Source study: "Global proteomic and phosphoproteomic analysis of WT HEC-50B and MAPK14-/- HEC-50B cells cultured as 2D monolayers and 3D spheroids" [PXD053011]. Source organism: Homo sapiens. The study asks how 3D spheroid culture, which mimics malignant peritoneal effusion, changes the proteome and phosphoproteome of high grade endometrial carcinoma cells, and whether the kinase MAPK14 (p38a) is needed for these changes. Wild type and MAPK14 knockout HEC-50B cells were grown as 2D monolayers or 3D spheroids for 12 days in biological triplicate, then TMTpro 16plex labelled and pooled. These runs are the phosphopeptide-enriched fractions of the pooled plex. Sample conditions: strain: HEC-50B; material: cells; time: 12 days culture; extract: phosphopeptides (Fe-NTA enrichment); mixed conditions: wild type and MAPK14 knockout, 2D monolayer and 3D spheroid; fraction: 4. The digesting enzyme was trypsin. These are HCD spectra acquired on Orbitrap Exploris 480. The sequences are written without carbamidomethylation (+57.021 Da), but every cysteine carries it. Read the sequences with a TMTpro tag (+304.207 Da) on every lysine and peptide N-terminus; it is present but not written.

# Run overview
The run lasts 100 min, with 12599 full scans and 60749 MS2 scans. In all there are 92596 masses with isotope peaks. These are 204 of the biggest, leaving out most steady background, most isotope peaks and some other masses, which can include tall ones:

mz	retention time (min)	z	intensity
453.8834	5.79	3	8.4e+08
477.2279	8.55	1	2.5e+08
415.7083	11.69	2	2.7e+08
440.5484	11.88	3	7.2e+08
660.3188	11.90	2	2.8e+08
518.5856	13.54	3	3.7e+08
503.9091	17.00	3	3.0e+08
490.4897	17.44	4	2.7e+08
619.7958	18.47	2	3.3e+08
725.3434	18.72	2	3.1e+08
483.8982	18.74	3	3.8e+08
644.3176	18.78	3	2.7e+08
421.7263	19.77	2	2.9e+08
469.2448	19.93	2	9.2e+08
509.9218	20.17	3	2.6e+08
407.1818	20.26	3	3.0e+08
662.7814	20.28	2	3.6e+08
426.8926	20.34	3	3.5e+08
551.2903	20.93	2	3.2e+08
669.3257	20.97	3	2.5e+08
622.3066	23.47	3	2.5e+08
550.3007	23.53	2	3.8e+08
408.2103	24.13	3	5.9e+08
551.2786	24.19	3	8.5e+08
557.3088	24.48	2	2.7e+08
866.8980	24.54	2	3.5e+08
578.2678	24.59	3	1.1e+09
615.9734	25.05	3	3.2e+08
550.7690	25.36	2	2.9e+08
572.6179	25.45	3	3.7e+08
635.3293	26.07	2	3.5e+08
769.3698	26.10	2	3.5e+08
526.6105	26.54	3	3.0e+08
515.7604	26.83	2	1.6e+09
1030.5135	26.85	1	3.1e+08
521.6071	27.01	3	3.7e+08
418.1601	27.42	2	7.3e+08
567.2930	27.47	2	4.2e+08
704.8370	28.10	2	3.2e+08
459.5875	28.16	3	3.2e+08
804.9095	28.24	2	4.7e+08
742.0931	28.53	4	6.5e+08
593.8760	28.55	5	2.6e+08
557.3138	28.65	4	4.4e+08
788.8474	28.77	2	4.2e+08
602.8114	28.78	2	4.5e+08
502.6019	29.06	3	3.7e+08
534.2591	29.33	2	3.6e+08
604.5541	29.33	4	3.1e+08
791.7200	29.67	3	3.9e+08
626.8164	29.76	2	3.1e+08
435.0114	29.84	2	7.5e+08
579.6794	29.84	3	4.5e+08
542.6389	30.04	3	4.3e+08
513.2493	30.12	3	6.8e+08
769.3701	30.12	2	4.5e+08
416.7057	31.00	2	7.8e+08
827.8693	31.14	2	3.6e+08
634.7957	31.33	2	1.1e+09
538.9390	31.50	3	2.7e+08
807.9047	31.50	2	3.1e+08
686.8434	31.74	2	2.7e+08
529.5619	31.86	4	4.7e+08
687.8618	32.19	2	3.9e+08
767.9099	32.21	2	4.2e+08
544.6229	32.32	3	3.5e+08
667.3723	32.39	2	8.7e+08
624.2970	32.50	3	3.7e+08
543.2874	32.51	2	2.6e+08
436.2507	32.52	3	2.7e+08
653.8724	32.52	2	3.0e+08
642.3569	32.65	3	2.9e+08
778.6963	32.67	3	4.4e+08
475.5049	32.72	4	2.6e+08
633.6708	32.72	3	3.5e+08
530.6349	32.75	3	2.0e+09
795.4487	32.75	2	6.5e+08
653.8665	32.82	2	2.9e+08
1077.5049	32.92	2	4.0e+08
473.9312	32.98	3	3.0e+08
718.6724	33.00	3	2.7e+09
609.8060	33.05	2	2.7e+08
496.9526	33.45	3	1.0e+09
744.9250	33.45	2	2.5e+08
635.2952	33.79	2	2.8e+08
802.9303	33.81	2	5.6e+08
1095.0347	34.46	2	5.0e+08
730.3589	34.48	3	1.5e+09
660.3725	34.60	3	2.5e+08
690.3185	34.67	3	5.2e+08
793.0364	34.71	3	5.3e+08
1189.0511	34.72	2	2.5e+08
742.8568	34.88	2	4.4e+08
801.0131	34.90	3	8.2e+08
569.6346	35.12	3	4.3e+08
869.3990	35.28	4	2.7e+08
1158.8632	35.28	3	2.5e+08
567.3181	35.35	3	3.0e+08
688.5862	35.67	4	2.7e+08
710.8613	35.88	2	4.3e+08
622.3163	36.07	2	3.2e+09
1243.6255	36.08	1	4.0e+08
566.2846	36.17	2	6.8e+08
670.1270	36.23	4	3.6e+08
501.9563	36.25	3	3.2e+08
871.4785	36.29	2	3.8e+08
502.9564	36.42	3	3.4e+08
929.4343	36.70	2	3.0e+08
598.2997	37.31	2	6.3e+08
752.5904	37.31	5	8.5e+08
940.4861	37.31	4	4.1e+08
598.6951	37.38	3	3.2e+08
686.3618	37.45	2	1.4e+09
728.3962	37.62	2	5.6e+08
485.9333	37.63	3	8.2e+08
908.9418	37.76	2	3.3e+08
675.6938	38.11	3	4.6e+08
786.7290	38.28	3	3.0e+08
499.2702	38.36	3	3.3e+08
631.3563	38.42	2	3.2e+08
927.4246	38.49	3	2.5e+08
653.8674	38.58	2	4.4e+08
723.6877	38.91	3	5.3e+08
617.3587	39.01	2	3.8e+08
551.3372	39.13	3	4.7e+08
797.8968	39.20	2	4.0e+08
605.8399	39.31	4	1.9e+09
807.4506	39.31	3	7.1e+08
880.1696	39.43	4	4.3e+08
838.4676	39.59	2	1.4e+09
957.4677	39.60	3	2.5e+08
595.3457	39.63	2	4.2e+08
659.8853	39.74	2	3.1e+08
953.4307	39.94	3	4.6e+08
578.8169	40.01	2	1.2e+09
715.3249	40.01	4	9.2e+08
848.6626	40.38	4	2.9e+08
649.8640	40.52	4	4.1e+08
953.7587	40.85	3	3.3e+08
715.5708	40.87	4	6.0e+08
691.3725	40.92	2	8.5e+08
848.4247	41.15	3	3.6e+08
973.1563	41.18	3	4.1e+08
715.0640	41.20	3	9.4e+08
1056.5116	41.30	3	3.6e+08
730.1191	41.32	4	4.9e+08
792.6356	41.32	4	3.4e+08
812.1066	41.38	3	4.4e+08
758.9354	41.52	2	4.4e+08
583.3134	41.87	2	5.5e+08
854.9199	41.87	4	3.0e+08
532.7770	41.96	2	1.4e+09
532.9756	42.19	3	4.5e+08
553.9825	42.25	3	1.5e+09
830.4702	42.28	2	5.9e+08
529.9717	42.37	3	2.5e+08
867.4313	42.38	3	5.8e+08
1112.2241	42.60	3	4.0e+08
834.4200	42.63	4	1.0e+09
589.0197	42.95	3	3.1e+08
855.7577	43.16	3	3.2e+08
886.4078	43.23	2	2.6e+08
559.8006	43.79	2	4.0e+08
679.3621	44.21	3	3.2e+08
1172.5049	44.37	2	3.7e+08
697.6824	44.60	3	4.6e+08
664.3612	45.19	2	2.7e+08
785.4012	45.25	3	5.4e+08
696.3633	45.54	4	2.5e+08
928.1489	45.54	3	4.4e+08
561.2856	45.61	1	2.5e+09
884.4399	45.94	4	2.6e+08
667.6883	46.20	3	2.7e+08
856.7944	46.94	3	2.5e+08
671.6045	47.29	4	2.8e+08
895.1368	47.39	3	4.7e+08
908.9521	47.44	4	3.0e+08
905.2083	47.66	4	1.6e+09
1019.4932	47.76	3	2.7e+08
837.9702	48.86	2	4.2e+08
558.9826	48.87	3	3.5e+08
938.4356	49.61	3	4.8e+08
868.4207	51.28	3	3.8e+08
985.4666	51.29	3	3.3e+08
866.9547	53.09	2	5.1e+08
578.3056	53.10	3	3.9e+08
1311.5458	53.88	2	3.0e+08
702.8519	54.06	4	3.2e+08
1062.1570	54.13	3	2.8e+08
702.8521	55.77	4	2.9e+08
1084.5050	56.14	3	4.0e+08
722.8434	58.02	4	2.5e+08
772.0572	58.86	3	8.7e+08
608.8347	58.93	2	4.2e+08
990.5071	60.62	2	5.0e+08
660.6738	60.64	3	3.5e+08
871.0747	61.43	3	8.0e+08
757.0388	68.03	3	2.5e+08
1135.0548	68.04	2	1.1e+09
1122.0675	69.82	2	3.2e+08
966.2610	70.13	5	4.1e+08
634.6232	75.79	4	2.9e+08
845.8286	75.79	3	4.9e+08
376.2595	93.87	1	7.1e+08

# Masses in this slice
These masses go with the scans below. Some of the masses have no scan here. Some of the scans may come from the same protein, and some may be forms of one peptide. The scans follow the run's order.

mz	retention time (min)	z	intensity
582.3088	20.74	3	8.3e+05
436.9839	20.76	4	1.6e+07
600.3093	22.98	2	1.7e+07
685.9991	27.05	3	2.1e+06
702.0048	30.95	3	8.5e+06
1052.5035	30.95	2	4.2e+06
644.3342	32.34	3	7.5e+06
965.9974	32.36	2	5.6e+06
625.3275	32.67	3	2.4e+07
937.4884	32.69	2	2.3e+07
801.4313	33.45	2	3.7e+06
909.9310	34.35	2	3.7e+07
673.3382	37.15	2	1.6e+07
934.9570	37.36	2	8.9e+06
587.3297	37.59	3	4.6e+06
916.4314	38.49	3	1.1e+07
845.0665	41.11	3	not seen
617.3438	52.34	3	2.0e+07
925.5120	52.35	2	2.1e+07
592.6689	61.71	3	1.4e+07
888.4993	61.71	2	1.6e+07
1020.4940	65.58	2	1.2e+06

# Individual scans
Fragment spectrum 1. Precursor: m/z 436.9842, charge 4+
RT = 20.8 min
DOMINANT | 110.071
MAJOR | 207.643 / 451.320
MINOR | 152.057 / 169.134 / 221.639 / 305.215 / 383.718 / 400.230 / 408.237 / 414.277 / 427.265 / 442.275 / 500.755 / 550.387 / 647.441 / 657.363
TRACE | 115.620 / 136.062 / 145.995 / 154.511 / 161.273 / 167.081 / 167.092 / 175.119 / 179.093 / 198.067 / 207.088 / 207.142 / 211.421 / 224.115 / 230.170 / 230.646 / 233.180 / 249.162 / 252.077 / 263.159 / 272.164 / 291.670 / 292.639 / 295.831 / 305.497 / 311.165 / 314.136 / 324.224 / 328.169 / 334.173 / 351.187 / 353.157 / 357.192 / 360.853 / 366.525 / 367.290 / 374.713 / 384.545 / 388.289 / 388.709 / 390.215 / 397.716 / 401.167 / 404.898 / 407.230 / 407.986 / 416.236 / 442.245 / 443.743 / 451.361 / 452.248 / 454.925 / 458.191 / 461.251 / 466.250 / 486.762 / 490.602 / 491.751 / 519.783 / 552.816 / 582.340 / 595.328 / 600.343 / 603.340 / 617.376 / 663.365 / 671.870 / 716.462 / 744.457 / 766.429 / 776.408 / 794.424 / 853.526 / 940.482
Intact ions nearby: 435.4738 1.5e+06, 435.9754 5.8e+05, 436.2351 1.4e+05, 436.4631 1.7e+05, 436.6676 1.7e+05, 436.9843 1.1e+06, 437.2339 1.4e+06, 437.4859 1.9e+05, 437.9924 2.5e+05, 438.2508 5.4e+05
Possible peptides:
- HTGGHHS[Phospho]PVK (confidence 0.99)
Protein: Selenocysteine lyase (SCLY, Q96I15)
Fragment annotation: 451.320 y1+, 550.387 y2+, 647.441 y3+, 324.224 y3++, 442.275 b1+, 221.639 b1++, 272.164 b2++, 600.343 b3+, 657.363 b4+, 794.424 b5+, 397.716 b5++, 311.165 b6+++, 716.462 y4-H3PO4+, 853.526 y5-H3PO4+, 427.265 y5-H3PO4++, 552.816 y8-H3PO4++, 603.340 y9-H3PO4++, 263.159 b2-H2O++, 291.670 b3-H2O++, 776.408 b5-H2O+, 388.709 b5-H2O++, 500.755 b7-H3PO4++, 414.277 a1+, 766.429 a5+, 353.157 internal-TGGH, 110.071 imm(H), 305.215 cleaved tag

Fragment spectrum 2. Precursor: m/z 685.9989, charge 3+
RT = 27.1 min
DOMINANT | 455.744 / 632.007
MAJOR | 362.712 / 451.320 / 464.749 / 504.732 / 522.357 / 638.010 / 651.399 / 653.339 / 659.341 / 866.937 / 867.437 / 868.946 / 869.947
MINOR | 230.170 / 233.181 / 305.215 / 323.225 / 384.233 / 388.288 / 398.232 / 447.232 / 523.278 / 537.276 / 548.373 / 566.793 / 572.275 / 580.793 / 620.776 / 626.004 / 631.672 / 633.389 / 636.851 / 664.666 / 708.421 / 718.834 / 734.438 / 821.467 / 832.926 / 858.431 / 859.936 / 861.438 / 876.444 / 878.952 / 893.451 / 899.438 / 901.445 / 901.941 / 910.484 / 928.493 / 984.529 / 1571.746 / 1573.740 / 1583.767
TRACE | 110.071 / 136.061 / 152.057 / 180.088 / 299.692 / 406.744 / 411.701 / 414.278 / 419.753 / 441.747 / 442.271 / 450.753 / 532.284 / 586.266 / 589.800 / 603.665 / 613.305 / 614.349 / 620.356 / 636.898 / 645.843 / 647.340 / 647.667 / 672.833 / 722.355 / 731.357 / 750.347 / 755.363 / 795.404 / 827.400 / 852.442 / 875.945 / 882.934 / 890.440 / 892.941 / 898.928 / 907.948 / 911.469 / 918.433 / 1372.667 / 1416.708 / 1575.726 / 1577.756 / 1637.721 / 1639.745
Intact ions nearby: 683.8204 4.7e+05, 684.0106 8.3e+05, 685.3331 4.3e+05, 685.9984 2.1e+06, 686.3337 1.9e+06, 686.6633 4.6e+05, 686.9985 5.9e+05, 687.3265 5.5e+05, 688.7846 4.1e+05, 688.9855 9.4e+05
Possible peptides:
- HRGS[Phospho]ADYSM[Oxidation]EAK (confidence 0.99)
Protein: Transducin-like enhancer protein 3 (TLE3, Q04726)
Fragment annotation: 451.320 y1+, 522.357 y2+, 651.399 y3+, 442.271 b1+, 299.692 b2++, 411.701 b4++, 504.732 b6++, 586.266 b7++, 633.389 y3-H2O+, 734.438 y4-CH4SO+, 821.467 y5-CH4SO+, 984.529 y6-CH4SO+, 362.712 b4-H3PO4++, 398.232 b5-H3PO4++, 910.484 b6-H3PO4+, 455.744 b6-H3PO4++, 537.276 b7-H3PO4++, 580.793 b8-H3PO4++, 620.776 b8-H2O++, 718.834 b10-H3PO4++, 414.278 a1+, 653.339 prec-H3PO4+++, 664.666 prec-CH4SO+++, 110.071 imm(H), 305.215 cleaved tag

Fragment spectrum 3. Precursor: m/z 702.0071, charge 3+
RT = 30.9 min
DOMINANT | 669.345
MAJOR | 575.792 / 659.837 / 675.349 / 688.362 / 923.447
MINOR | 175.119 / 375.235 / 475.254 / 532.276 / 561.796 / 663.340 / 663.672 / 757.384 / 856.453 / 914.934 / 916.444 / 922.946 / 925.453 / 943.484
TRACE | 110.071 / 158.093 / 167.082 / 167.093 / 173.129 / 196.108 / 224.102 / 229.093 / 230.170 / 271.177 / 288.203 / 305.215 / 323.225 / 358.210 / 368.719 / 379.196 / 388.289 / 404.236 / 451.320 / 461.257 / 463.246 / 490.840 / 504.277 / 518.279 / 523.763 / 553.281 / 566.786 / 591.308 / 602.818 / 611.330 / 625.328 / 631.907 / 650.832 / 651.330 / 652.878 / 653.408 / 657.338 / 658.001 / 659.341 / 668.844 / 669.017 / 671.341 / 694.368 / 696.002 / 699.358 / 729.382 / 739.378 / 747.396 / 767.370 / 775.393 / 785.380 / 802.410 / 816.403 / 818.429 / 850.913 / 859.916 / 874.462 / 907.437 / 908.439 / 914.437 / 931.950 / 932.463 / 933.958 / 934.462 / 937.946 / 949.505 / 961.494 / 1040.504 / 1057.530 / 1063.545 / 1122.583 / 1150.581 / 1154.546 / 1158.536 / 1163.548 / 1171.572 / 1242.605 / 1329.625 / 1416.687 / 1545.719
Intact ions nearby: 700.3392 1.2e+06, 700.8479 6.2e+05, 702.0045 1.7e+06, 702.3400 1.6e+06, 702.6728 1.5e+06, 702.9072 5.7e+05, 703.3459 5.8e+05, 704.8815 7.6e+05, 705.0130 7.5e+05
Possible peptides:
- RESSANNSVS[Phospho]PSESLR (confidence 0.99)
Protein: Transducin-like enhancer protein 3 (TLE3, Q04726)
Fragment annotation: 175.119 y1+, 288.203 y2+, 375.235 y3+, 504.277 y4+, 591.308 y5+, 688.362 y6+, 949.505 b6+, 475.254 b6++, 1063.545 b7+, 532.276 b7++, 1150.581 b8+, 575.792 b8++, 625.328 b9++, 158.093 y1-NH3+, 271.177 y2-NH3+, 358.210 y3-NH3+, 671.341 y6-NH3+, 757.384 y7-H3PO4+, 379.196 y7-H3PO4++, 856.453 y8-H3PO4+, 943.484 y9-H3PO4+, 1057.530 y10-H3PO4+, 1171.572 y11-H3PO4+, 1242.605 y12-H3PO4+, 1545.719 y15-H3PO4+, 747.396 b4-NH3+, 818.429 b5-NH3+, 523.763 b7-NH3++, 566.786 b8-H2O++, 659.837 b10-H3PO4++, 816.403 b13-H3PO4++, 859.916 b14-H3PO4++, 1122.583 a8+, 669.345 prec-H3PO4+++, 696.002 prec-H2O+++, 229.093 internal-NN, 305.215 cleaved tag

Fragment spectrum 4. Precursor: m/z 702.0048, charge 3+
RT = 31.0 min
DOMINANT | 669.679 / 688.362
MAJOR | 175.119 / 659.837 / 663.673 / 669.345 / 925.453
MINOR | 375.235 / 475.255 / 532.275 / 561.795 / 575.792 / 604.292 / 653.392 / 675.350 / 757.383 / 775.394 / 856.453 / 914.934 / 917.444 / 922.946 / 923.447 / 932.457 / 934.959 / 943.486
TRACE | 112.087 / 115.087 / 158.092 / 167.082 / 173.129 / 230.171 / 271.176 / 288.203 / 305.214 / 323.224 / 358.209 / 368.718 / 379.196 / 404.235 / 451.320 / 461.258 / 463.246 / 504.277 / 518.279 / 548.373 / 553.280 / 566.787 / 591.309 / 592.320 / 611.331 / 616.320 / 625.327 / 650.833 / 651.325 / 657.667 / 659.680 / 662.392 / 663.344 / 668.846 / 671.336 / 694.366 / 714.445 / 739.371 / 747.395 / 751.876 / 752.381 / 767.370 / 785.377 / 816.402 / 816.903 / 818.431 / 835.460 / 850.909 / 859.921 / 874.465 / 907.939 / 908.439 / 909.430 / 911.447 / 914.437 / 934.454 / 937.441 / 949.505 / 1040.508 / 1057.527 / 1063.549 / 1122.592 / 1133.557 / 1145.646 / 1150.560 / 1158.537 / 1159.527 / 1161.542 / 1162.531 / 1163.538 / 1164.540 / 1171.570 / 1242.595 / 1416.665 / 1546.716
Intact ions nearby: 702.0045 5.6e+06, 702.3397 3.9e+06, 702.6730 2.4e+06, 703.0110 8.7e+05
Same precursor as scan 3 and at about the same time. Recurring here: that scan's b8++, b9++, y1+, y2+, y3+, y4+, y5+ and y6+.
Possible peptides:
- RESSANNSVS[Phospho]PSESLR (confidence 0.98)
Protein: Transducin-like enhancer protein 3 (TLE3, Q04726)
Fragment annotation: 175.119 y1+, 288.203 y2+, 375.235 y3+, 504.277 y4+, 591.309 y5+, 688.362 y6+, 835.460 b5+, 949.505 b6+, 475.255 b6++, 1063.549 b7+, 532.275 b7++, 575.792 b8++, 625.327 b9++, 158.092 y1-NH3+, 271.176 y2-NH3+, 358.209 y3-NH3+, 671.336 y6-NH3+, 757.383 y7-H3PO4+, 379.196 y7-H3PO4++, 856.453 y8-H3PO4+, 943.486 y9-H3PO4+, 1057.527 y10-H3PO4+, 1171.570 y11-H3PO4+, 747.395 b4-NH3+, 818.431 b5-NH3+, 1133.557 b8-NH3+, 566.787 b8-H2O++, 616.320 b9-H2O++, 659.837 b10-H3PO4++, 751.876 b12-H3PO4++, 816.402 b13-H3PO4++, 859.921 b14-H3PO4++, 669.345 prec-H3PO4+++, 112.087 imm(R-NH3), 305.214 cleaved tag, 669.679 prec-H3PO4+++ M+1, 752.381 b12-H3PO4++ M+1, 816.903 b13-H3PO4++ M+1

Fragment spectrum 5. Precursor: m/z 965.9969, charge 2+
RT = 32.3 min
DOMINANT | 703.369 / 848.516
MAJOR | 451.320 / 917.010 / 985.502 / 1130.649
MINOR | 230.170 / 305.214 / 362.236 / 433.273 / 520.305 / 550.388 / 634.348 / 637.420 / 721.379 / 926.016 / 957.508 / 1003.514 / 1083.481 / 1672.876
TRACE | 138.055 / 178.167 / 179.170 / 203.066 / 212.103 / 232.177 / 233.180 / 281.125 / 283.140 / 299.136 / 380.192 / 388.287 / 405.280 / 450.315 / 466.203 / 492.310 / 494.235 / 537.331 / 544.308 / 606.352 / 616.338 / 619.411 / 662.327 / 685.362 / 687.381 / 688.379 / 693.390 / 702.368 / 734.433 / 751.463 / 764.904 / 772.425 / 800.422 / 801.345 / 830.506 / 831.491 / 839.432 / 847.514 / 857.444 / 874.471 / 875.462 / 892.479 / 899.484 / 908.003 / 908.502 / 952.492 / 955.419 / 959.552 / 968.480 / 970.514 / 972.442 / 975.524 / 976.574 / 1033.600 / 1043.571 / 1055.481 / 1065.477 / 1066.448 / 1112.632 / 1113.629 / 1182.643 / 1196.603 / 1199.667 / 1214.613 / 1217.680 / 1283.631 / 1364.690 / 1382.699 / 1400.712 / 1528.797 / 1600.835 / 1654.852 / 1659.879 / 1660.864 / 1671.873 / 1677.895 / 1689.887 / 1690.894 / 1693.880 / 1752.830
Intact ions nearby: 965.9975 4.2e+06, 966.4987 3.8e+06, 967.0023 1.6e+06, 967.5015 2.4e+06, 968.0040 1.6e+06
Possible peptides:
- GASNS[Phospho]PGQPNSVK (confidence 0.99)
Protein: RNA-binding protein 25 (RBM25, P49756)
Fragment annotation: 451.320 y1+, 550.388 y2+, 637.420 y3+, 751.463 y4+, 848.516 y5+, 976.574 y6+, 1033.600 y7+, 1130.649 y8+, 362.236 b1+, 433.273 b2+, 520.305 b3+, 634.348 b4+, 801.345 b5+, 955.419 b7+, 1083.481 b8+, 619.411 y3-H2O+, 734.433 y4-NH3+, 830.506 y5-H2O+, 831.491 y5-NH3+, 959.552 y6-NH3+, 1112.632 y8-H2O+, 1113.629 y8-NH3+, 1199.667 y9-H3PO4+, 616.338 b4-H2O+, 703.369 b5-H3PO4+, 800.422 b6-H3PO4+, 857.444 b7-H3PO4+, 985.502 b8-H3PO4+, 1065.477 b8-H2O+, 1066.448 b8-NH3+, 1196.603 b10-H3PO4+, 1283.631 b11-H3PO4+, 1382.699 b12-H3PO4+, 405.280 a2+, 492.310 a3+, 606.352 a4+, 1055.481 a8+, 917.010 prec-H3PO4++, 212.103 internal-PN, 281.125 internal-PNS-H2O, 283.140 internal-PGQ, 299.136 internal-PNS, 380.192 internal-PGQP, 494.235 internal-PGQPN, 305.214 cleaved tag

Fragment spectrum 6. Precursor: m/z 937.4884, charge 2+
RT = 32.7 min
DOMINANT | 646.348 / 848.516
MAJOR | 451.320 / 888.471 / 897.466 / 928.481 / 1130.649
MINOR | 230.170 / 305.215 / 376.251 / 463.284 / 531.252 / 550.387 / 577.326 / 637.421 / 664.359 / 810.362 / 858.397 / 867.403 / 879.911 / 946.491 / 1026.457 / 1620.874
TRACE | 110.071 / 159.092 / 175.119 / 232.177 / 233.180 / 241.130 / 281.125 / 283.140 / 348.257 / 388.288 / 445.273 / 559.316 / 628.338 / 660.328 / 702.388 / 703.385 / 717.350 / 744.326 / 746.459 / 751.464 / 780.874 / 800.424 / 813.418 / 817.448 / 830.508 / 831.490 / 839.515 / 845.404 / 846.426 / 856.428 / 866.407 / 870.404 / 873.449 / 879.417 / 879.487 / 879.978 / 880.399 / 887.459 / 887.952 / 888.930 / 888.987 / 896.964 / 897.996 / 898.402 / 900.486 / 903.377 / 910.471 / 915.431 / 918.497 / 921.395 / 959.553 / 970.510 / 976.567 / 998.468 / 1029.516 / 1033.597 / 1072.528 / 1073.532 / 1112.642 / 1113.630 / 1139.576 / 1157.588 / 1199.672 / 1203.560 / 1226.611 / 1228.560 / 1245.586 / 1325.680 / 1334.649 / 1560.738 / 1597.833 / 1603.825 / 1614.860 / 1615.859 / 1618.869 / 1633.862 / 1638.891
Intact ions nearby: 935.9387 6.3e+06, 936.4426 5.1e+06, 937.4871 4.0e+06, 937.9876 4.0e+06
Relative to scan 5, this peptide measures about 57.02 Da lighter. The peaks in common include that scan's y1+, y2+, y3+, y4+, y5+, y6+, y7+ and y8+. Moved by the same mass: that scan's b2+ to 376.251 (b1+ here), b3+ to 463.284 (b2+ here), b4+ to 577.326 (b3+ here), b5+ to 744.326 (b4+ here), b7+ to 898.402 (b6+ here).
Possible peptides:
- ASNS[Phospho]PGQPNSVK (confidence 0.99)
Protein: RNA-binding protein 25 (RBM25, P49756)
Fragment annotation: 451.320 y1+, 550.387 y2+, 637.421 y3+, 751.464 y4+, 848.516 y5+, 976.567 y6+, 1033.597 y7+, 1130.649 y8+, 376.251 b1+, 463.284 b2+, 577.326 b3+, 744.326 b4+, 898.402 b6+, 1026.457 b7+, 830.508 y5-H2O+, 831.490 y5-NH3+, 959.553 y6-NH3+, 1112.642 y8-H2O+, 1113.630 y8-NH3+, 1199.672 y9-H3PO4+, 445.273 b2-H2O+, 559.316 b3-H2O+, 646.348 b4-H3PO4+, 800.424 b6-H3PO4+, 1139.576 b9-H3PO4+, 1226.611 b10-H3PO4+, 1325.680 b11-H3PO4+, 348.257 a1+, 870.404 a6+, 998.468 a7+, 928.481 prec-H2O++, 283.140 internal-PGQ, 305.215 cleaved tag

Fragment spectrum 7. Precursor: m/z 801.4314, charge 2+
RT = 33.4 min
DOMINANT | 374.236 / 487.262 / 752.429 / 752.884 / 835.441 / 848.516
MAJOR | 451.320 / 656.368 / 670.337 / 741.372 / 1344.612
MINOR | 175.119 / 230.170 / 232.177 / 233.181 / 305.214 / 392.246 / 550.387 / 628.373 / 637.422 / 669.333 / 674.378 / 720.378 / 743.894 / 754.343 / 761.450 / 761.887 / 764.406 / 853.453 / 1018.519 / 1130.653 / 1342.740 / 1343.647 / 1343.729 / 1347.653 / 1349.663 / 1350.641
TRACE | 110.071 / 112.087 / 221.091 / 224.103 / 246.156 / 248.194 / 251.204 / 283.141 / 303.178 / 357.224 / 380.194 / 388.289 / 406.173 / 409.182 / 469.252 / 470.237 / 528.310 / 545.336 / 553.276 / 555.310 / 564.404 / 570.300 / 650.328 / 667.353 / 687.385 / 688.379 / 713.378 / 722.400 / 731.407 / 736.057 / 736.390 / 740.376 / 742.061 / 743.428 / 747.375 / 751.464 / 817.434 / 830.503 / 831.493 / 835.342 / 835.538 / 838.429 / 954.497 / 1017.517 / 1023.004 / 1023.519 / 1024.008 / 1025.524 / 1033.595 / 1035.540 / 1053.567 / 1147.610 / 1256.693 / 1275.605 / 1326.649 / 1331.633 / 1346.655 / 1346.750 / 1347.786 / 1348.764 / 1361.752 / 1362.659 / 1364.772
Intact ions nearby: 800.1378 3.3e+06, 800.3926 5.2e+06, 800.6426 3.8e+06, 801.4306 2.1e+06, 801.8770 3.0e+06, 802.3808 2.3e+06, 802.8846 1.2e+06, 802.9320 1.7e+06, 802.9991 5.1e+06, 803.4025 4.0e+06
Against scan 6, this peptide measures about 272.11 Da lighter. The peaks in common include scan 6's y1+, y2+, y3+, y4+, y5+, y7+ and y8+. Moved by the same mass: that scan's b7+ to 754.343 (b4+ here).
Possible peptides:
- S[Phospho]PGQPNSVK (confidence 0.99)
Protein: RNA-binding protein 25 (RBM25, P49756)
Fragment annotation: 451.320 y1+, 550.387 y2+, 637.422 y3+, 751.464 y4+, 848.516 y5+, 1033.595 y7+, 1130.653 y8+, 754.343 b4+, 830.503 y5-H2O+, 831.493 y5-NH3+, 528.310 b3-H3PO4+, 656.368 b4-H3PO4+, 954.497 b7-H3PO4+, 1053.567 b8-H3PO4+, 283.141 internal-PGQ, 380.194 internal-PGQP, 305.214 cleaved tag

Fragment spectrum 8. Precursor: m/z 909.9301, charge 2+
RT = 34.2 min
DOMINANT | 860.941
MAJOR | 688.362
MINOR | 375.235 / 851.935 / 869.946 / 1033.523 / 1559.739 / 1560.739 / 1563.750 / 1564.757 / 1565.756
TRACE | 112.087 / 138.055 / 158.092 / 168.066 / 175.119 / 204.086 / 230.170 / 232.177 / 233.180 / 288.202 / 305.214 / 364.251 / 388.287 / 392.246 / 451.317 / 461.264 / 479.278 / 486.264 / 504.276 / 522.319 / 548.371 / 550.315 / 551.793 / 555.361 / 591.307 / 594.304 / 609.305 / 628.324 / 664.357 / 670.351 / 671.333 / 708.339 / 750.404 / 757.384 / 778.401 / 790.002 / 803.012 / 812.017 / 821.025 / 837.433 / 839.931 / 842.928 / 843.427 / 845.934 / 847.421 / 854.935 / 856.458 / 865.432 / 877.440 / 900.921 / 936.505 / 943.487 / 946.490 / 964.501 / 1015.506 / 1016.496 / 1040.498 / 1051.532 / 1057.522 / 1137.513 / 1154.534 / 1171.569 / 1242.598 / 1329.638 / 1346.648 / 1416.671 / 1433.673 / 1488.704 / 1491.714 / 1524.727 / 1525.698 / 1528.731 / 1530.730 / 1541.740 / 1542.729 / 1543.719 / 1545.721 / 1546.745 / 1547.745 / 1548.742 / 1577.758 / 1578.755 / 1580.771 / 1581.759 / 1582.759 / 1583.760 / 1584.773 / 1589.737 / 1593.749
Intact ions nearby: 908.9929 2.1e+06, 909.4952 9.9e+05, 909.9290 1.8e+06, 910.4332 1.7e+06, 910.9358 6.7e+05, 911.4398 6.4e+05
Compared with scan 4, this peptide measures about 285.15 Da lighter. Shared peaks include that scan's y1+, y2+, y3+, y4+, y5+ and y6+. Shifted by that mass: that scan's b5+ to 550.315 (b3+ here), b6+ to 664.357 (b4+ here), b7+ to 778.401 (b5+ here).
Possible peptides:
- SSANNSVS[Phospho]PSESLR (confidence 0.99)
Protein: Transducin-like enhancer protein 3 (TLE3, Q04726)
Fragment annotation: 175.119 y1+, 288.202 y2+, 375.235 y3+, 504.276 y4+, 591.307 y5+, 688.362 y6+, 392.246 b1+, 479.278 b2+, 550.315 b3+, 664.357 b4+, 778.401 b5+, 865.432 b6+, 964.501 b7+, 158.092 y1-NH3+, 486.264 y4-H2O+, 670.351 y6-H2O+, 671.333 y6-NH3+, 757.384 y7-H3PO4+, 856.458 y8-H3PO4+, 943.487 y9-H3PO4+, 1057.522 y10-H3PO4+, 1171.569 y11-H3PO4+, 1242.598 y12-H3PO4+, 1329.638 y13-H3PO4+, 461.264 b2-H2O+, 847.421 b6-H2O+, 946.490 b7-H2O+, 1033.523 b8-H3PO4+, 1346.648 b11-H3PO4+, 1433.673 b12-H3PO4+, 364.251 a1+, 522.319 a3+, 750.404 a5+, 837.433 a6+, 936.505 a7+, 860.941 prec-H3PO4++, 900.921 prec-H2O++, 112.087 imm(R-NH3), 305.214 cleaved tag

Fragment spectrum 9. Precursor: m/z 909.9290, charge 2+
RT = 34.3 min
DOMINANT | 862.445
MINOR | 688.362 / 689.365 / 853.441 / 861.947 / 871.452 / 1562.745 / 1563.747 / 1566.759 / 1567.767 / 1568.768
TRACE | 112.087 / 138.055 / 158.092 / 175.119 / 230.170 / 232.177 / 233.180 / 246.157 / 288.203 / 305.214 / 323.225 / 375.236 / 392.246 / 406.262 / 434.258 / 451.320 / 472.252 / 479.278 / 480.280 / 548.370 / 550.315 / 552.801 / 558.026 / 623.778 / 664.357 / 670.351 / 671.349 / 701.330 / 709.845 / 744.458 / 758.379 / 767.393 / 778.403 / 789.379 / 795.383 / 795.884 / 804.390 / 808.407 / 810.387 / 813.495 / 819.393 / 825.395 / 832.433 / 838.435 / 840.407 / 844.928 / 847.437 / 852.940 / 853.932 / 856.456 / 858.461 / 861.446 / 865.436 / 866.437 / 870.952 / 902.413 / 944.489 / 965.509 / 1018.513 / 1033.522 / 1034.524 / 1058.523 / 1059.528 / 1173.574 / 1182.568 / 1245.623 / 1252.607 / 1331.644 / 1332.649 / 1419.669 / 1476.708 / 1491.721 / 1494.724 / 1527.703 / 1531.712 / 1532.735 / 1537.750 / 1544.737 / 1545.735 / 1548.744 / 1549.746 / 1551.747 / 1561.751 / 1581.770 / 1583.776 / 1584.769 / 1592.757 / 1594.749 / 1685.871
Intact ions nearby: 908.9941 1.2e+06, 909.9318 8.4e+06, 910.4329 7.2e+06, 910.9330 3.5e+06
The same precursor as scan 8 and at about the same time. Recurring here: that scan's b3+, b4+, b5+, b6+, y1+, y2+, y3+ and y6+.
Possible peptides:
- SSANNSVS[Phospho]PSESLR (confidence 0.90)
Protein: Transducin-like enhancer protein 3 (TLE3, Q04726)
Fragment annotation: 175.119 y1+, 288.203 y2+, 375.236 y3+, 688.362 y6+, 392.246 b1+, 479.278 b2+, 550.315 b3+, 664.357 b4+, 778.403 b5+, 865.436 b6+, 158.092 y1-NH3+, 670.351 y6-H2O+, 856.456 y8-H3PO4+, 1033.522 b8-H3PO4+, 112.087 imm(R-NH3), 305.214 cleaved tag

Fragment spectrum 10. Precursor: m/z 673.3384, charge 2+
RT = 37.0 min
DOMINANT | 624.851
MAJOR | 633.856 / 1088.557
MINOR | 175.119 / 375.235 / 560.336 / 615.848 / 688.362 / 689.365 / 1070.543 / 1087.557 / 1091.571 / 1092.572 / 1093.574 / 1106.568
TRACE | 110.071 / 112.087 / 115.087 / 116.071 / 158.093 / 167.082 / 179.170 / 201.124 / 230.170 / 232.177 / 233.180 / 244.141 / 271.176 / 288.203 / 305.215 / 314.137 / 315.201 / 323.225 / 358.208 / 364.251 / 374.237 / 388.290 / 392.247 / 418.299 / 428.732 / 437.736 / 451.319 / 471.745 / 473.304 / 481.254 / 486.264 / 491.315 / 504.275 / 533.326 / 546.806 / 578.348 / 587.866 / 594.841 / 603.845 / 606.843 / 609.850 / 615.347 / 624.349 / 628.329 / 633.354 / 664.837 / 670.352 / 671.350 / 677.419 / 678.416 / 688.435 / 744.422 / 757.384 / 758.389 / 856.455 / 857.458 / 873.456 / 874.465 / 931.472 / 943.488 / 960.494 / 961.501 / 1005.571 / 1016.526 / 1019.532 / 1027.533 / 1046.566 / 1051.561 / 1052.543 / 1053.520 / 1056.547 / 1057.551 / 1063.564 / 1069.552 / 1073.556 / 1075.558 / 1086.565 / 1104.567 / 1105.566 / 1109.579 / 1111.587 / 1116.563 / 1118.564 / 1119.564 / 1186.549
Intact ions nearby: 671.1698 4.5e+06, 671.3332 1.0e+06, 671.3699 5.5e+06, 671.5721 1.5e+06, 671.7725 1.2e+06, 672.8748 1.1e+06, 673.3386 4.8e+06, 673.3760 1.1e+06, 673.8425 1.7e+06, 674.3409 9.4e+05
Against scan 9, this peptide measures about 473.18 Da lighter. Shared peaks include scan 9's b1+, y1+, y2+, y3+ and y6+.
Possible peptides:
- SVS[Phospho]PSESLR (confidence 0.98)
Protein: Transducin-like enhancer protein 3 (TLE3, Q04726)
Fragment annotation: 175.119 y1+, 288.203 y2+, 375.235 y3+, 504.275 y4+, 688.362 y6+, 392.247 b1+, 491.315 b2+, 158.093 y1-NH3+, 271.176 y2-NH3+, 358.208 y3-NH3+, 486.264 y4-H2O+, 670.352 y6-H2O+, 757.384 y7-H3PO4+, 856.455 y8-H3PO4+, 428.732 y8-H3PO4++, 473.304 b2-H2O+, 560.336 b3-H3PO4+, 744.422 b5-H3PO4+, 960.494 b7-H3PO4+, 364.251 a1+, 624.349 prec-H3PO4++, 112.087 imm(R-NH3), 305.215 cleaved tag, 857.458 y8-H3PO4+ M+1, 961.501 b7-H3PO4+ M+1

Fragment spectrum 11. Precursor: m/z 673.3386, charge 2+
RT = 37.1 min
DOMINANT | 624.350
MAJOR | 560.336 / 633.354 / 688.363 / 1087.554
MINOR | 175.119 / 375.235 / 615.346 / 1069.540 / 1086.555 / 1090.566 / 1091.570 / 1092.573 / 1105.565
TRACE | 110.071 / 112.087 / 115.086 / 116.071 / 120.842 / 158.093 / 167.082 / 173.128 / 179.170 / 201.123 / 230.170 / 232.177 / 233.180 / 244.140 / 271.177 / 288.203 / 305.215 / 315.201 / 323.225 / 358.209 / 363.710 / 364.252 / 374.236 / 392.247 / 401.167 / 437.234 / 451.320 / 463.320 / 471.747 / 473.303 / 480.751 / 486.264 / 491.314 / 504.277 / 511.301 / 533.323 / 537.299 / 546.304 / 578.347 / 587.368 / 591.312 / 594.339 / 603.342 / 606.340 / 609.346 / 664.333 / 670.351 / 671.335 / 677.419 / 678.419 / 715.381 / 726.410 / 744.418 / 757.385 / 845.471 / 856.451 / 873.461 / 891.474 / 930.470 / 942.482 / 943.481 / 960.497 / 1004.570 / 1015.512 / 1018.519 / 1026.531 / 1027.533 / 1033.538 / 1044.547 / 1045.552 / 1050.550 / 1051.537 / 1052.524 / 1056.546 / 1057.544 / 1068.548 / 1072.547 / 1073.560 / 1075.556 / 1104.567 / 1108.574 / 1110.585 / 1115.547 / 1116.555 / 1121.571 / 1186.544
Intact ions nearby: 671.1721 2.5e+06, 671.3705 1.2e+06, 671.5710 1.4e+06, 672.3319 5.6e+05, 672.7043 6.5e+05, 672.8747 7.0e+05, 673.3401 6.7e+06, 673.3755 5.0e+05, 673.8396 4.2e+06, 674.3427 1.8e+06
Same precursor as scan 10 and at about the same time. The peaks in common include scan 10's b1+, b2+, y1+, y2+, y3+, y4+ and y6+.
Possible peptides:
- SVS[Phospho]PSESLR (confidence 0.99)
Protein: Transducin-like enhancer protein 3 (TLE3, Q04726)
Fragment annotation: 175.119 y1+, 288.203 y2+, 375.235 y3+, 504.277 y4+, 591.312 y5+, 688.363 y6+, 392.247 b1+, 491.314 b2+, 158.093 y1-NH3+, 271.177 y2-NH3+, 358.209 y3-NH3+, 486.264 y4-H2O+, 670.351 y6-H2O+, 671.335 y6-NH3+, 757.385 y7-H3PO4+, 856.451 y8-H3PO4+, 473.303 b2-H2O+, 560.336 b3-H3PO4+, 744.418 b5-H3PO4+, 873.461 b6-H3PO4+, 960.497 b7-H3PO4+, 364.252 a1+, 463.320 a2+, 624.350 prec-H3PO4++, 664.333 prec-H2O++, 173.128 internal-SL-CO, 201.123 internal-SL, 401.167 internal-PSES, 112.087 imm(R-NH3), 305.215 cleaved tag

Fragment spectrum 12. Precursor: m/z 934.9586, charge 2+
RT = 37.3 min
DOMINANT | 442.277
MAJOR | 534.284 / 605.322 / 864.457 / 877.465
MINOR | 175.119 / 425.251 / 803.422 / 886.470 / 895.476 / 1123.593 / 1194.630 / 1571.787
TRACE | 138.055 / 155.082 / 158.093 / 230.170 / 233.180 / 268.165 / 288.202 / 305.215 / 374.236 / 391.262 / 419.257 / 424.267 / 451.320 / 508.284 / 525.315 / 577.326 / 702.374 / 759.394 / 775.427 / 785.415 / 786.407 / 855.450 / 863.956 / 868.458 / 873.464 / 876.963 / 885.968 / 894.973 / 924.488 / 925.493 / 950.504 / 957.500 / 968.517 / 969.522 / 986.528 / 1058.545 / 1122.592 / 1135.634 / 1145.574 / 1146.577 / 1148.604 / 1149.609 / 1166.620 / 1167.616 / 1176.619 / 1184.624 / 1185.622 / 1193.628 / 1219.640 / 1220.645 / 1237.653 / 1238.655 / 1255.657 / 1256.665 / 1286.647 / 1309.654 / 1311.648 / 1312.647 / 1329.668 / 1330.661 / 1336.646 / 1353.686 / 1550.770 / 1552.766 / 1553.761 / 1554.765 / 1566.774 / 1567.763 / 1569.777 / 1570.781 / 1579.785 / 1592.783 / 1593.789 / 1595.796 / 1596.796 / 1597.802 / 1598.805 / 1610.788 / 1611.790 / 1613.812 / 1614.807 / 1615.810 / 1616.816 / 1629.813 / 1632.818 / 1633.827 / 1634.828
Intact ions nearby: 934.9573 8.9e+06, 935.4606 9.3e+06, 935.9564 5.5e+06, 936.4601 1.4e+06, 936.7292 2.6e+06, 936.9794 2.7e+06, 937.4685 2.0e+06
Possible peptides:
- NDAPTPGTSTT[Phospho]PGLR (confidence 0.98)
Protein: Transducin-like enhancer protein 3 (TLE3, Q04726)
Fragment annotation: 175.119 y1+, 288.202 y2+, 442.277 y4+, 419.257 b1+, 534.284 b2+, 605.322 b3+, 702.374 b4+, 803.422 b5+, 957.500 b7+, 1058.545 b8+, 1145.574 b9+, 158.093 y1-NH3+, 424.267 y4-H2O+, 425.251 y4-NH3+, 525.315 y5-H3PO4+, 968.517 y10-H3PO4+, 1166.620 y12-H3PO4+, 1237.653 y13-H3PO4+, 785.415 b5-H2O+, 1329.668 b11-H3PO4+, 391.262 a1+, 577.326 a3+, 775.427 a5+, 885.968 prec-H3PO4++, 268.165 internal-PGL, 305.215 cleaved tag, 969.522 y10-H3PO4+ M+1, 1146.577 b9+ M+1

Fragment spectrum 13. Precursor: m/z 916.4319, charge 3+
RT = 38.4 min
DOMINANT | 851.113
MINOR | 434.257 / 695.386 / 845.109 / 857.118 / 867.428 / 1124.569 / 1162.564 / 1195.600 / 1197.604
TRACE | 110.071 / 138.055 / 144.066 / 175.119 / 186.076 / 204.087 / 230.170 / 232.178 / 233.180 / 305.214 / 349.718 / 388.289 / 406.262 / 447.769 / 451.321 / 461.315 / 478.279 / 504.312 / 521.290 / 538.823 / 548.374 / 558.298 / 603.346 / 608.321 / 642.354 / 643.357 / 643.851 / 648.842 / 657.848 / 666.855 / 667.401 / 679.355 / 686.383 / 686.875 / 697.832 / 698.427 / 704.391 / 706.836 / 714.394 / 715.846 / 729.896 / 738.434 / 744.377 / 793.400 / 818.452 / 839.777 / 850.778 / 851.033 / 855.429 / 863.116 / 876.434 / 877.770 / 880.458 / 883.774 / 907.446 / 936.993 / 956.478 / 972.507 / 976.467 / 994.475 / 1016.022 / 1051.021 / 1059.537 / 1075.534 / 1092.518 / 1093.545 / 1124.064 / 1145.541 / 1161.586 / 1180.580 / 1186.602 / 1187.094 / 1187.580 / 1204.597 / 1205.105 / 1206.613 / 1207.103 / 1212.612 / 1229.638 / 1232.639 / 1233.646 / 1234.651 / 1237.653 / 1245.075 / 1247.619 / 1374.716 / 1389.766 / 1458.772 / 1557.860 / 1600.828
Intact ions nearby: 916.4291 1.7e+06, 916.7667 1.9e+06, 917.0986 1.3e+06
Possible peptides:
- ESSANNSVS[Phospho]PSES[Phospho]LRASEK (confidence 0.95)
Protein: Transducin-like enhancer protein 3 (TLE3, Q04726)
Fragment annotation: 451.321 y1+, 667.401 y3+, 738.434 y4+, 447.769 y5++, 504.312 y6++, 744.377 y10++, 434.257 b1+, 521.290 b2+, 608.321 b3+, 679.355 b4+, 793.400 b5+, 907.446 b6+, 994.475 b7+, 1093.545 b8+, 538.823 y7-H3PO4++, 603.346 y8-H3PO4++, 1389.766 y10-H3PO4+, 695.386 y10-H3PO4++, 976.467 b7-H2O+, 1075.534 b8-H2O+, 1162.564 b9-H3PO4+, 406.262 a1+, 883.774 prec-H3PO4+++, 305.214 cleaved tag

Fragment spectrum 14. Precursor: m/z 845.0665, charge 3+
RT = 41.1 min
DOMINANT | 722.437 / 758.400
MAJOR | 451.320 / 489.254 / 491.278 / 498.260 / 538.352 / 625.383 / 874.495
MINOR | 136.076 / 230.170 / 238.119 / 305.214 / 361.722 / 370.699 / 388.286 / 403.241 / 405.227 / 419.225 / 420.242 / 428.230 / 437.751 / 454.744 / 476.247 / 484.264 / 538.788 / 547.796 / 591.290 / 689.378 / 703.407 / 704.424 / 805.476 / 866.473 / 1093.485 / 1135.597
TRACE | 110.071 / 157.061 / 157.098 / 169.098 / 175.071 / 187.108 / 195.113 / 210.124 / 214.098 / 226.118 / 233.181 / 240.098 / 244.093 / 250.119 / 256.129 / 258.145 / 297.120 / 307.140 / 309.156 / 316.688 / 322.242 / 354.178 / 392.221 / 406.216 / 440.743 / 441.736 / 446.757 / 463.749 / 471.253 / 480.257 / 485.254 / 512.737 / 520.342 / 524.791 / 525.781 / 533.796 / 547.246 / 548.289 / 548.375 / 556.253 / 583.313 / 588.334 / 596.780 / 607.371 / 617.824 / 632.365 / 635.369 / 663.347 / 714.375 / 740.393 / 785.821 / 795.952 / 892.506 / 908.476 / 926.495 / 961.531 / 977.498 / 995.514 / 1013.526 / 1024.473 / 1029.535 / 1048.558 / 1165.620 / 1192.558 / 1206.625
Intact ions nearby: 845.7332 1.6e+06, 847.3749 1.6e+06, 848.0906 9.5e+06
Possible peptides:
- DAPTS[Phospho]PASVASSSST[Phospho]PSSK as its M+1 isotope (confidence 0.95)
Protein: Transducin-like enhancer protein 3 (TLE3, Q04726)
Fragment annotation: 451.320 y1+, 538.352 y2+, 625.383 y3+, 722.437 y4+, 361.722 y4++, 420.242 b1+, 491.278 b2+, 588.334 b3+, 689.378 b4+, 1024.473 b7+, 520.342 y2-H2O+, 607.371 y3-H2O+, 704.424 y4-H2O+, 805.476 y5-H3PO4+, 403.241 y5-H3PO4++, 892.506 y6-H3PO4+, 446.757 y6-H3PO4++, 758.400 b5-H3PO4+, 926.495 b7-H3PO4+, 1013.526 b8-H3PO4+, 1093.485 b8-H2O+, 1192.558 b9-H2O+, 157.061 internal-SS-H2O, 169.098 internal-AP, 175.071 internal-SS, 187.108 internal-SV, 238.119 internal-PAS-H2O, 256.129 internal-PAS, 258.145 internal-ASV, 305.214 cleaved tag

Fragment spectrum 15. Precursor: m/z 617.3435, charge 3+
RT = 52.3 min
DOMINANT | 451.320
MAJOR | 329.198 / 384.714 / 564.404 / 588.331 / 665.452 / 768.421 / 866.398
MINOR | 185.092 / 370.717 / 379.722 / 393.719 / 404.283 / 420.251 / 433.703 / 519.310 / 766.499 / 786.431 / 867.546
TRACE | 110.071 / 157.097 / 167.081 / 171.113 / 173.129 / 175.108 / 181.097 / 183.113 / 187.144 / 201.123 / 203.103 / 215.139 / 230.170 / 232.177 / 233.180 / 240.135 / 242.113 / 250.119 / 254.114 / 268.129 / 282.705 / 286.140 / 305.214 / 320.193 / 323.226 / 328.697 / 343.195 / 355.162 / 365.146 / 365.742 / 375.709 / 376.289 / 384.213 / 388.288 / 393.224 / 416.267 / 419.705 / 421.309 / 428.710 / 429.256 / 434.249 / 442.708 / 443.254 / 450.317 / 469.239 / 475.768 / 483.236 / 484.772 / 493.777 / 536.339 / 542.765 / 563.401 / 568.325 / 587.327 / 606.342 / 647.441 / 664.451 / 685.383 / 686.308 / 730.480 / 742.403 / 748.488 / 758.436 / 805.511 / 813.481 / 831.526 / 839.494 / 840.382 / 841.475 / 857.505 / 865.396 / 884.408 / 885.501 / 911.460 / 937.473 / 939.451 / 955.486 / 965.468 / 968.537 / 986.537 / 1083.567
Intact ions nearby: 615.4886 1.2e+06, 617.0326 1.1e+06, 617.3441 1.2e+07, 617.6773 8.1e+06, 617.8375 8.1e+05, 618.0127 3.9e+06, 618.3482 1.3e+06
Possible peptides:
- VDS[Phospho]PTVTTTLK (confidence 0.99)
Protein: Isoform J of Kinesin light chain 1 (KLC1, Q07866-4) (or a close relative)
Fragment annotation: 451.320 y1+, 564.404 y2+, 282.705 y2++, 665.452 y3+, 766.499 y4+, 867.546 y5+, 404.283 b1+, 519.310 b2+, 686.308 b3+, 884.408 b5+, 647.441 y3-H2O+, 748.488 y4-H2O+, 588.331 b3-H3PO4+, 685.383 b4-H3PO4+, 786.431 b5-H3PO4+, 866.398 b5-H2O+, 885.501 b6-H3PO4+, 965.468 b6-H2O+, 376.289 a1+, 173.129 internal-TV-CO, 175.108 internal-TT-CO, 183.113 internal-TV-H2O, 185.092 internal-TT-H2O, 187.144 internal-TL-CO, 201.123 internal-TV, 203.103 internal-TT, 215.139 internal-TL, 305.214 cleaved tag

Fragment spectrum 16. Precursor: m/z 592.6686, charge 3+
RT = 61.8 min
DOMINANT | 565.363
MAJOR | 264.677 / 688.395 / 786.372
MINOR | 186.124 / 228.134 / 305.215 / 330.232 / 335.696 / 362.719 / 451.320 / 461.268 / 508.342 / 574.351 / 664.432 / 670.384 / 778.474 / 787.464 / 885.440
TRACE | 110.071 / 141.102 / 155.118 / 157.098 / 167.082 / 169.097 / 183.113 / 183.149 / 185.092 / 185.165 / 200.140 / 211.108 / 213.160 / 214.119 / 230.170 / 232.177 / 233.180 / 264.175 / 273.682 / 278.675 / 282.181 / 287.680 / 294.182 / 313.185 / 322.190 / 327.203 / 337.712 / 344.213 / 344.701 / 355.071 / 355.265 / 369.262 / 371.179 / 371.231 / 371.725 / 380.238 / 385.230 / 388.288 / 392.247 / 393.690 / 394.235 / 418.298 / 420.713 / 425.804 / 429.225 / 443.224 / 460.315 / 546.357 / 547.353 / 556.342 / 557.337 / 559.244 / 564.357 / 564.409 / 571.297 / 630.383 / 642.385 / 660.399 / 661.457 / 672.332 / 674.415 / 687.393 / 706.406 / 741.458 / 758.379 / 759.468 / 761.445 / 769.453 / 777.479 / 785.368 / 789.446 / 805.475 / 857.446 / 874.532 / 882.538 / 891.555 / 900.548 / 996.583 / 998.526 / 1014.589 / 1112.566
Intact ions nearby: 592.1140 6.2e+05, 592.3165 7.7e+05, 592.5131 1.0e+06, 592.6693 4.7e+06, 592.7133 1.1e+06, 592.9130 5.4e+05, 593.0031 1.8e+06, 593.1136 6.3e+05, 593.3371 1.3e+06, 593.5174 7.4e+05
Possible peptides:
- SS[Phospho]LNVLNVGGK (confidence 0.98)
Protein: Isoform J of Kinesin light chain 1 (KLC1, Q07866-4) (or a close relative)
Fragment annotation: 451.320 y1+, 508.342 y2+, 565.363 y3+, 664.432 y4+, 778.474 y5+, 891.555 y6+, 392.247 b1+, 559.244 b2+, 672.332 b3+, 786.372 b4+, 885.440 b5+, 998.526 b6+, 1112.566 b7+, 547.353 y3-H2O+, 761.445 y5-NH3+, 874.532 y6-NH3+, 461.268 b2-H3PO4+, 574.351 b3-H3PO4+, 688.395 b4-H3PO4+, 787.464 b5-H3PO4+, 900.548 b6-H3PO4+, 1014.589 b7-H3PO4+, 758.379 a4+, 857.446 a5+, 157.098 internal-VG, 185.165 internal-VL-CO, 186.124 internal-NV-CO, 200.140 internal-LN-CO, 213.160 internal-VL, 214.119 internal-NV, 228.134 internal-LN, 327.203 internal-LNV, 305.215 cleaved tag

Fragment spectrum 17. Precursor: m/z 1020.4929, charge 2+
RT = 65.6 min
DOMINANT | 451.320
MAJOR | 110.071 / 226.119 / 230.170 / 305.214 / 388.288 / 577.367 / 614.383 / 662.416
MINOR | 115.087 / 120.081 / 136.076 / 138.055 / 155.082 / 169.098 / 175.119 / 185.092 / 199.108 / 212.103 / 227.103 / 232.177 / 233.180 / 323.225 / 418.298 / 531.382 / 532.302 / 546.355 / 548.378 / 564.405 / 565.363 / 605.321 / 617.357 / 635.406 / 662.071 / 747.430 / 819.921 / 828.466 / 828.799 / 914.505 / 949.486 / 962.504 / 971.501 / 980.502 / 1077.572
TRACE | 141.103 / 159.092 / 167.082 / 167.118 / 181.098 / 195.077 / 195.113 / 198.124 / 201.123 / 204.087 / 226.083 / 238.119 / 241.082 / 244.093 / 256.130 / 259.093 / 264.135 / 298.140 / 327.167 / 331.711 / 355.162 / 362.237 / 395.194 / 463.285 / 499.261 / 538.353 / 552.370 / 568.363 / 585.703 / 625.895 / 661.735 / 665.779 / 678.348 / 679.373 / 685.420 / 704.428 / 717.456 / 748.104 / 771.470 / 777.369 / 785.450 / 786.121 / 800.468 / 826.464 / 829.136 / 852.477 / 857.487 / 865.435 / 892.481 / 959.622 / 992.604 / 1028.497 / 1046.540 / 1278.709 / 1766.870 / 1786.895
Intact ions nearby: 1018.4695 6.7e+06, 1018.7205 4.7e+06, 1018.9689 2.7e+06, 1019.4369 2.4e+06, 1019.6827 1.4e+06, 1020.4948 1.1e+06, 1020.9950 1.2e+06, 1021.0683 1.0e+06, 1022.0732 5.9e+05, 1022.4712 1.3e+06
Possible peptides:
- GTS[Phospho]FGEYGGWYK (confidence 0.98)
Protein: Isoform J of Kinesin light chain 1 (KLC1, Q07866-4) (or a close relative)
Fragment annotation: 451.320 y1+, 614.383 y2+, 800.468 y3+, 857.487 y4+, 914.505 y5+, 1077.572 y6+, 362.237 b1+, 463.285 b2+, 532.302 b3-H3PO4+, 679.373 b4-H3PO4+, 865.435 b6-H3PO4+, 1028.497 b7-H3PO4+, 971.501 prec-H3PO4++, 120.081 imm(F), 136.076 imm(Y), 159.092 imm(W), 305.214 cleaved tag

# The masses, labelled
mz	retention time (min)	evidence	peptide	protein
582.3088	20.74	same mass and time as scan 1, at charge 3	HTGGHHS[Phospho]PVK	SCLY
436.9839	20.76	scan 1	HTGGHHS[Phospho]PVK	SCLY
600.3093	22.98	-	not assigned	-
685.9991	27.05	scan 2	HRGS[Phospho]ADYSM[Oxidation]EAK	TLE3
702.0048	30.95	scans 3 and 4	RESSANNSVS[Phospho]PSESLR	TLE3
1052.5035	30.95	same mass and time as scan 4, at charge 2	RESSANNSVS[Phospho]PSESLR	TLE3
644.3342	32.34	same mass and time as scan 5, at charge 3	GASNS[Phospho]PGQPNSVK	RBM25
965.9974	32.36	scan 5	GASNS[Phospho]PGQPNSVK	RBM25
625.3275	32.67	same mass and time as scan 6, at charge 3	ASNS[Phospho]PGQPNSVK	RBM25
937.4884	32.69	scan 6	ASNS[Phospho]PGQPNSVK	RBM25
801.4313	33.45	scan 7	S[Phospho]PGQPNSVK	RBM25
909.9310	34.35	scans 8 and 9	SSANNSVS[Phospho]PSESLR	TLE3
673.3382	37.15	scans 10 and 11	SVS[Phospho]PSESLR	TLE3
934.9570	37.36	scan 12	NDAPTPGTSTT[Phospho]PGLR	TLE3
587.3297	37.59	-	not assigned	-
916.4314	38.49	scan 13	ESSANNSVS[Phospho]PSES[Phospho]LRASEK	TLE3
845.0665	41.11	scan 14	DAPTS[Phospho]PASVASSSST[Phospho]PSSK as its M+1 isotope	TLE3
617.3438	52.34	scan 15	VDS[Phospho]PTVTTTLK	KLC1 (or a close relative)
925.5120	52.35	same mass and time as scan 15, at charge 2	VDS[Phospho]PTVTTTLK	KLC1 (or a close relative)
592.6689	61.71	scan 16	SS[Phospho]LNVLNVGGK	KLC1 (or a close relative)
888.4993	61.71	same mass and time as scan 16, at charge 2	SS[Phospho]LNVLNVGGK	KLC1 (or a close relative)
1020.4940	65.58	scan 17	GTS[Phospho]FGEYGGWYK	KLC1 (or a close relative)

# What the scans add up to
- Scans 2, 3, 4, 8, 9, 10, 11, 12, 13 and 14: 7 peptides of Transducin-like enhancer protein 3 (TLE3, Q04726). These scans cover residues 194-225, 282-300 and 324-338 of its 772 residues.
- Scans 5, 6 and 7: 3 peptides of RNA-binding protein 25 (RBM25, P49756). These scans cover residues 673-685 of its 843 residues.
- Scans 15, 16 and 17: 3 peptides of Isoform J of Kinesin light chain 1 (KLC1, Q07866-4). These scans cover residues 443-454, 458-468 and 599-609 of its 637 residues. Each could also come from a close relative.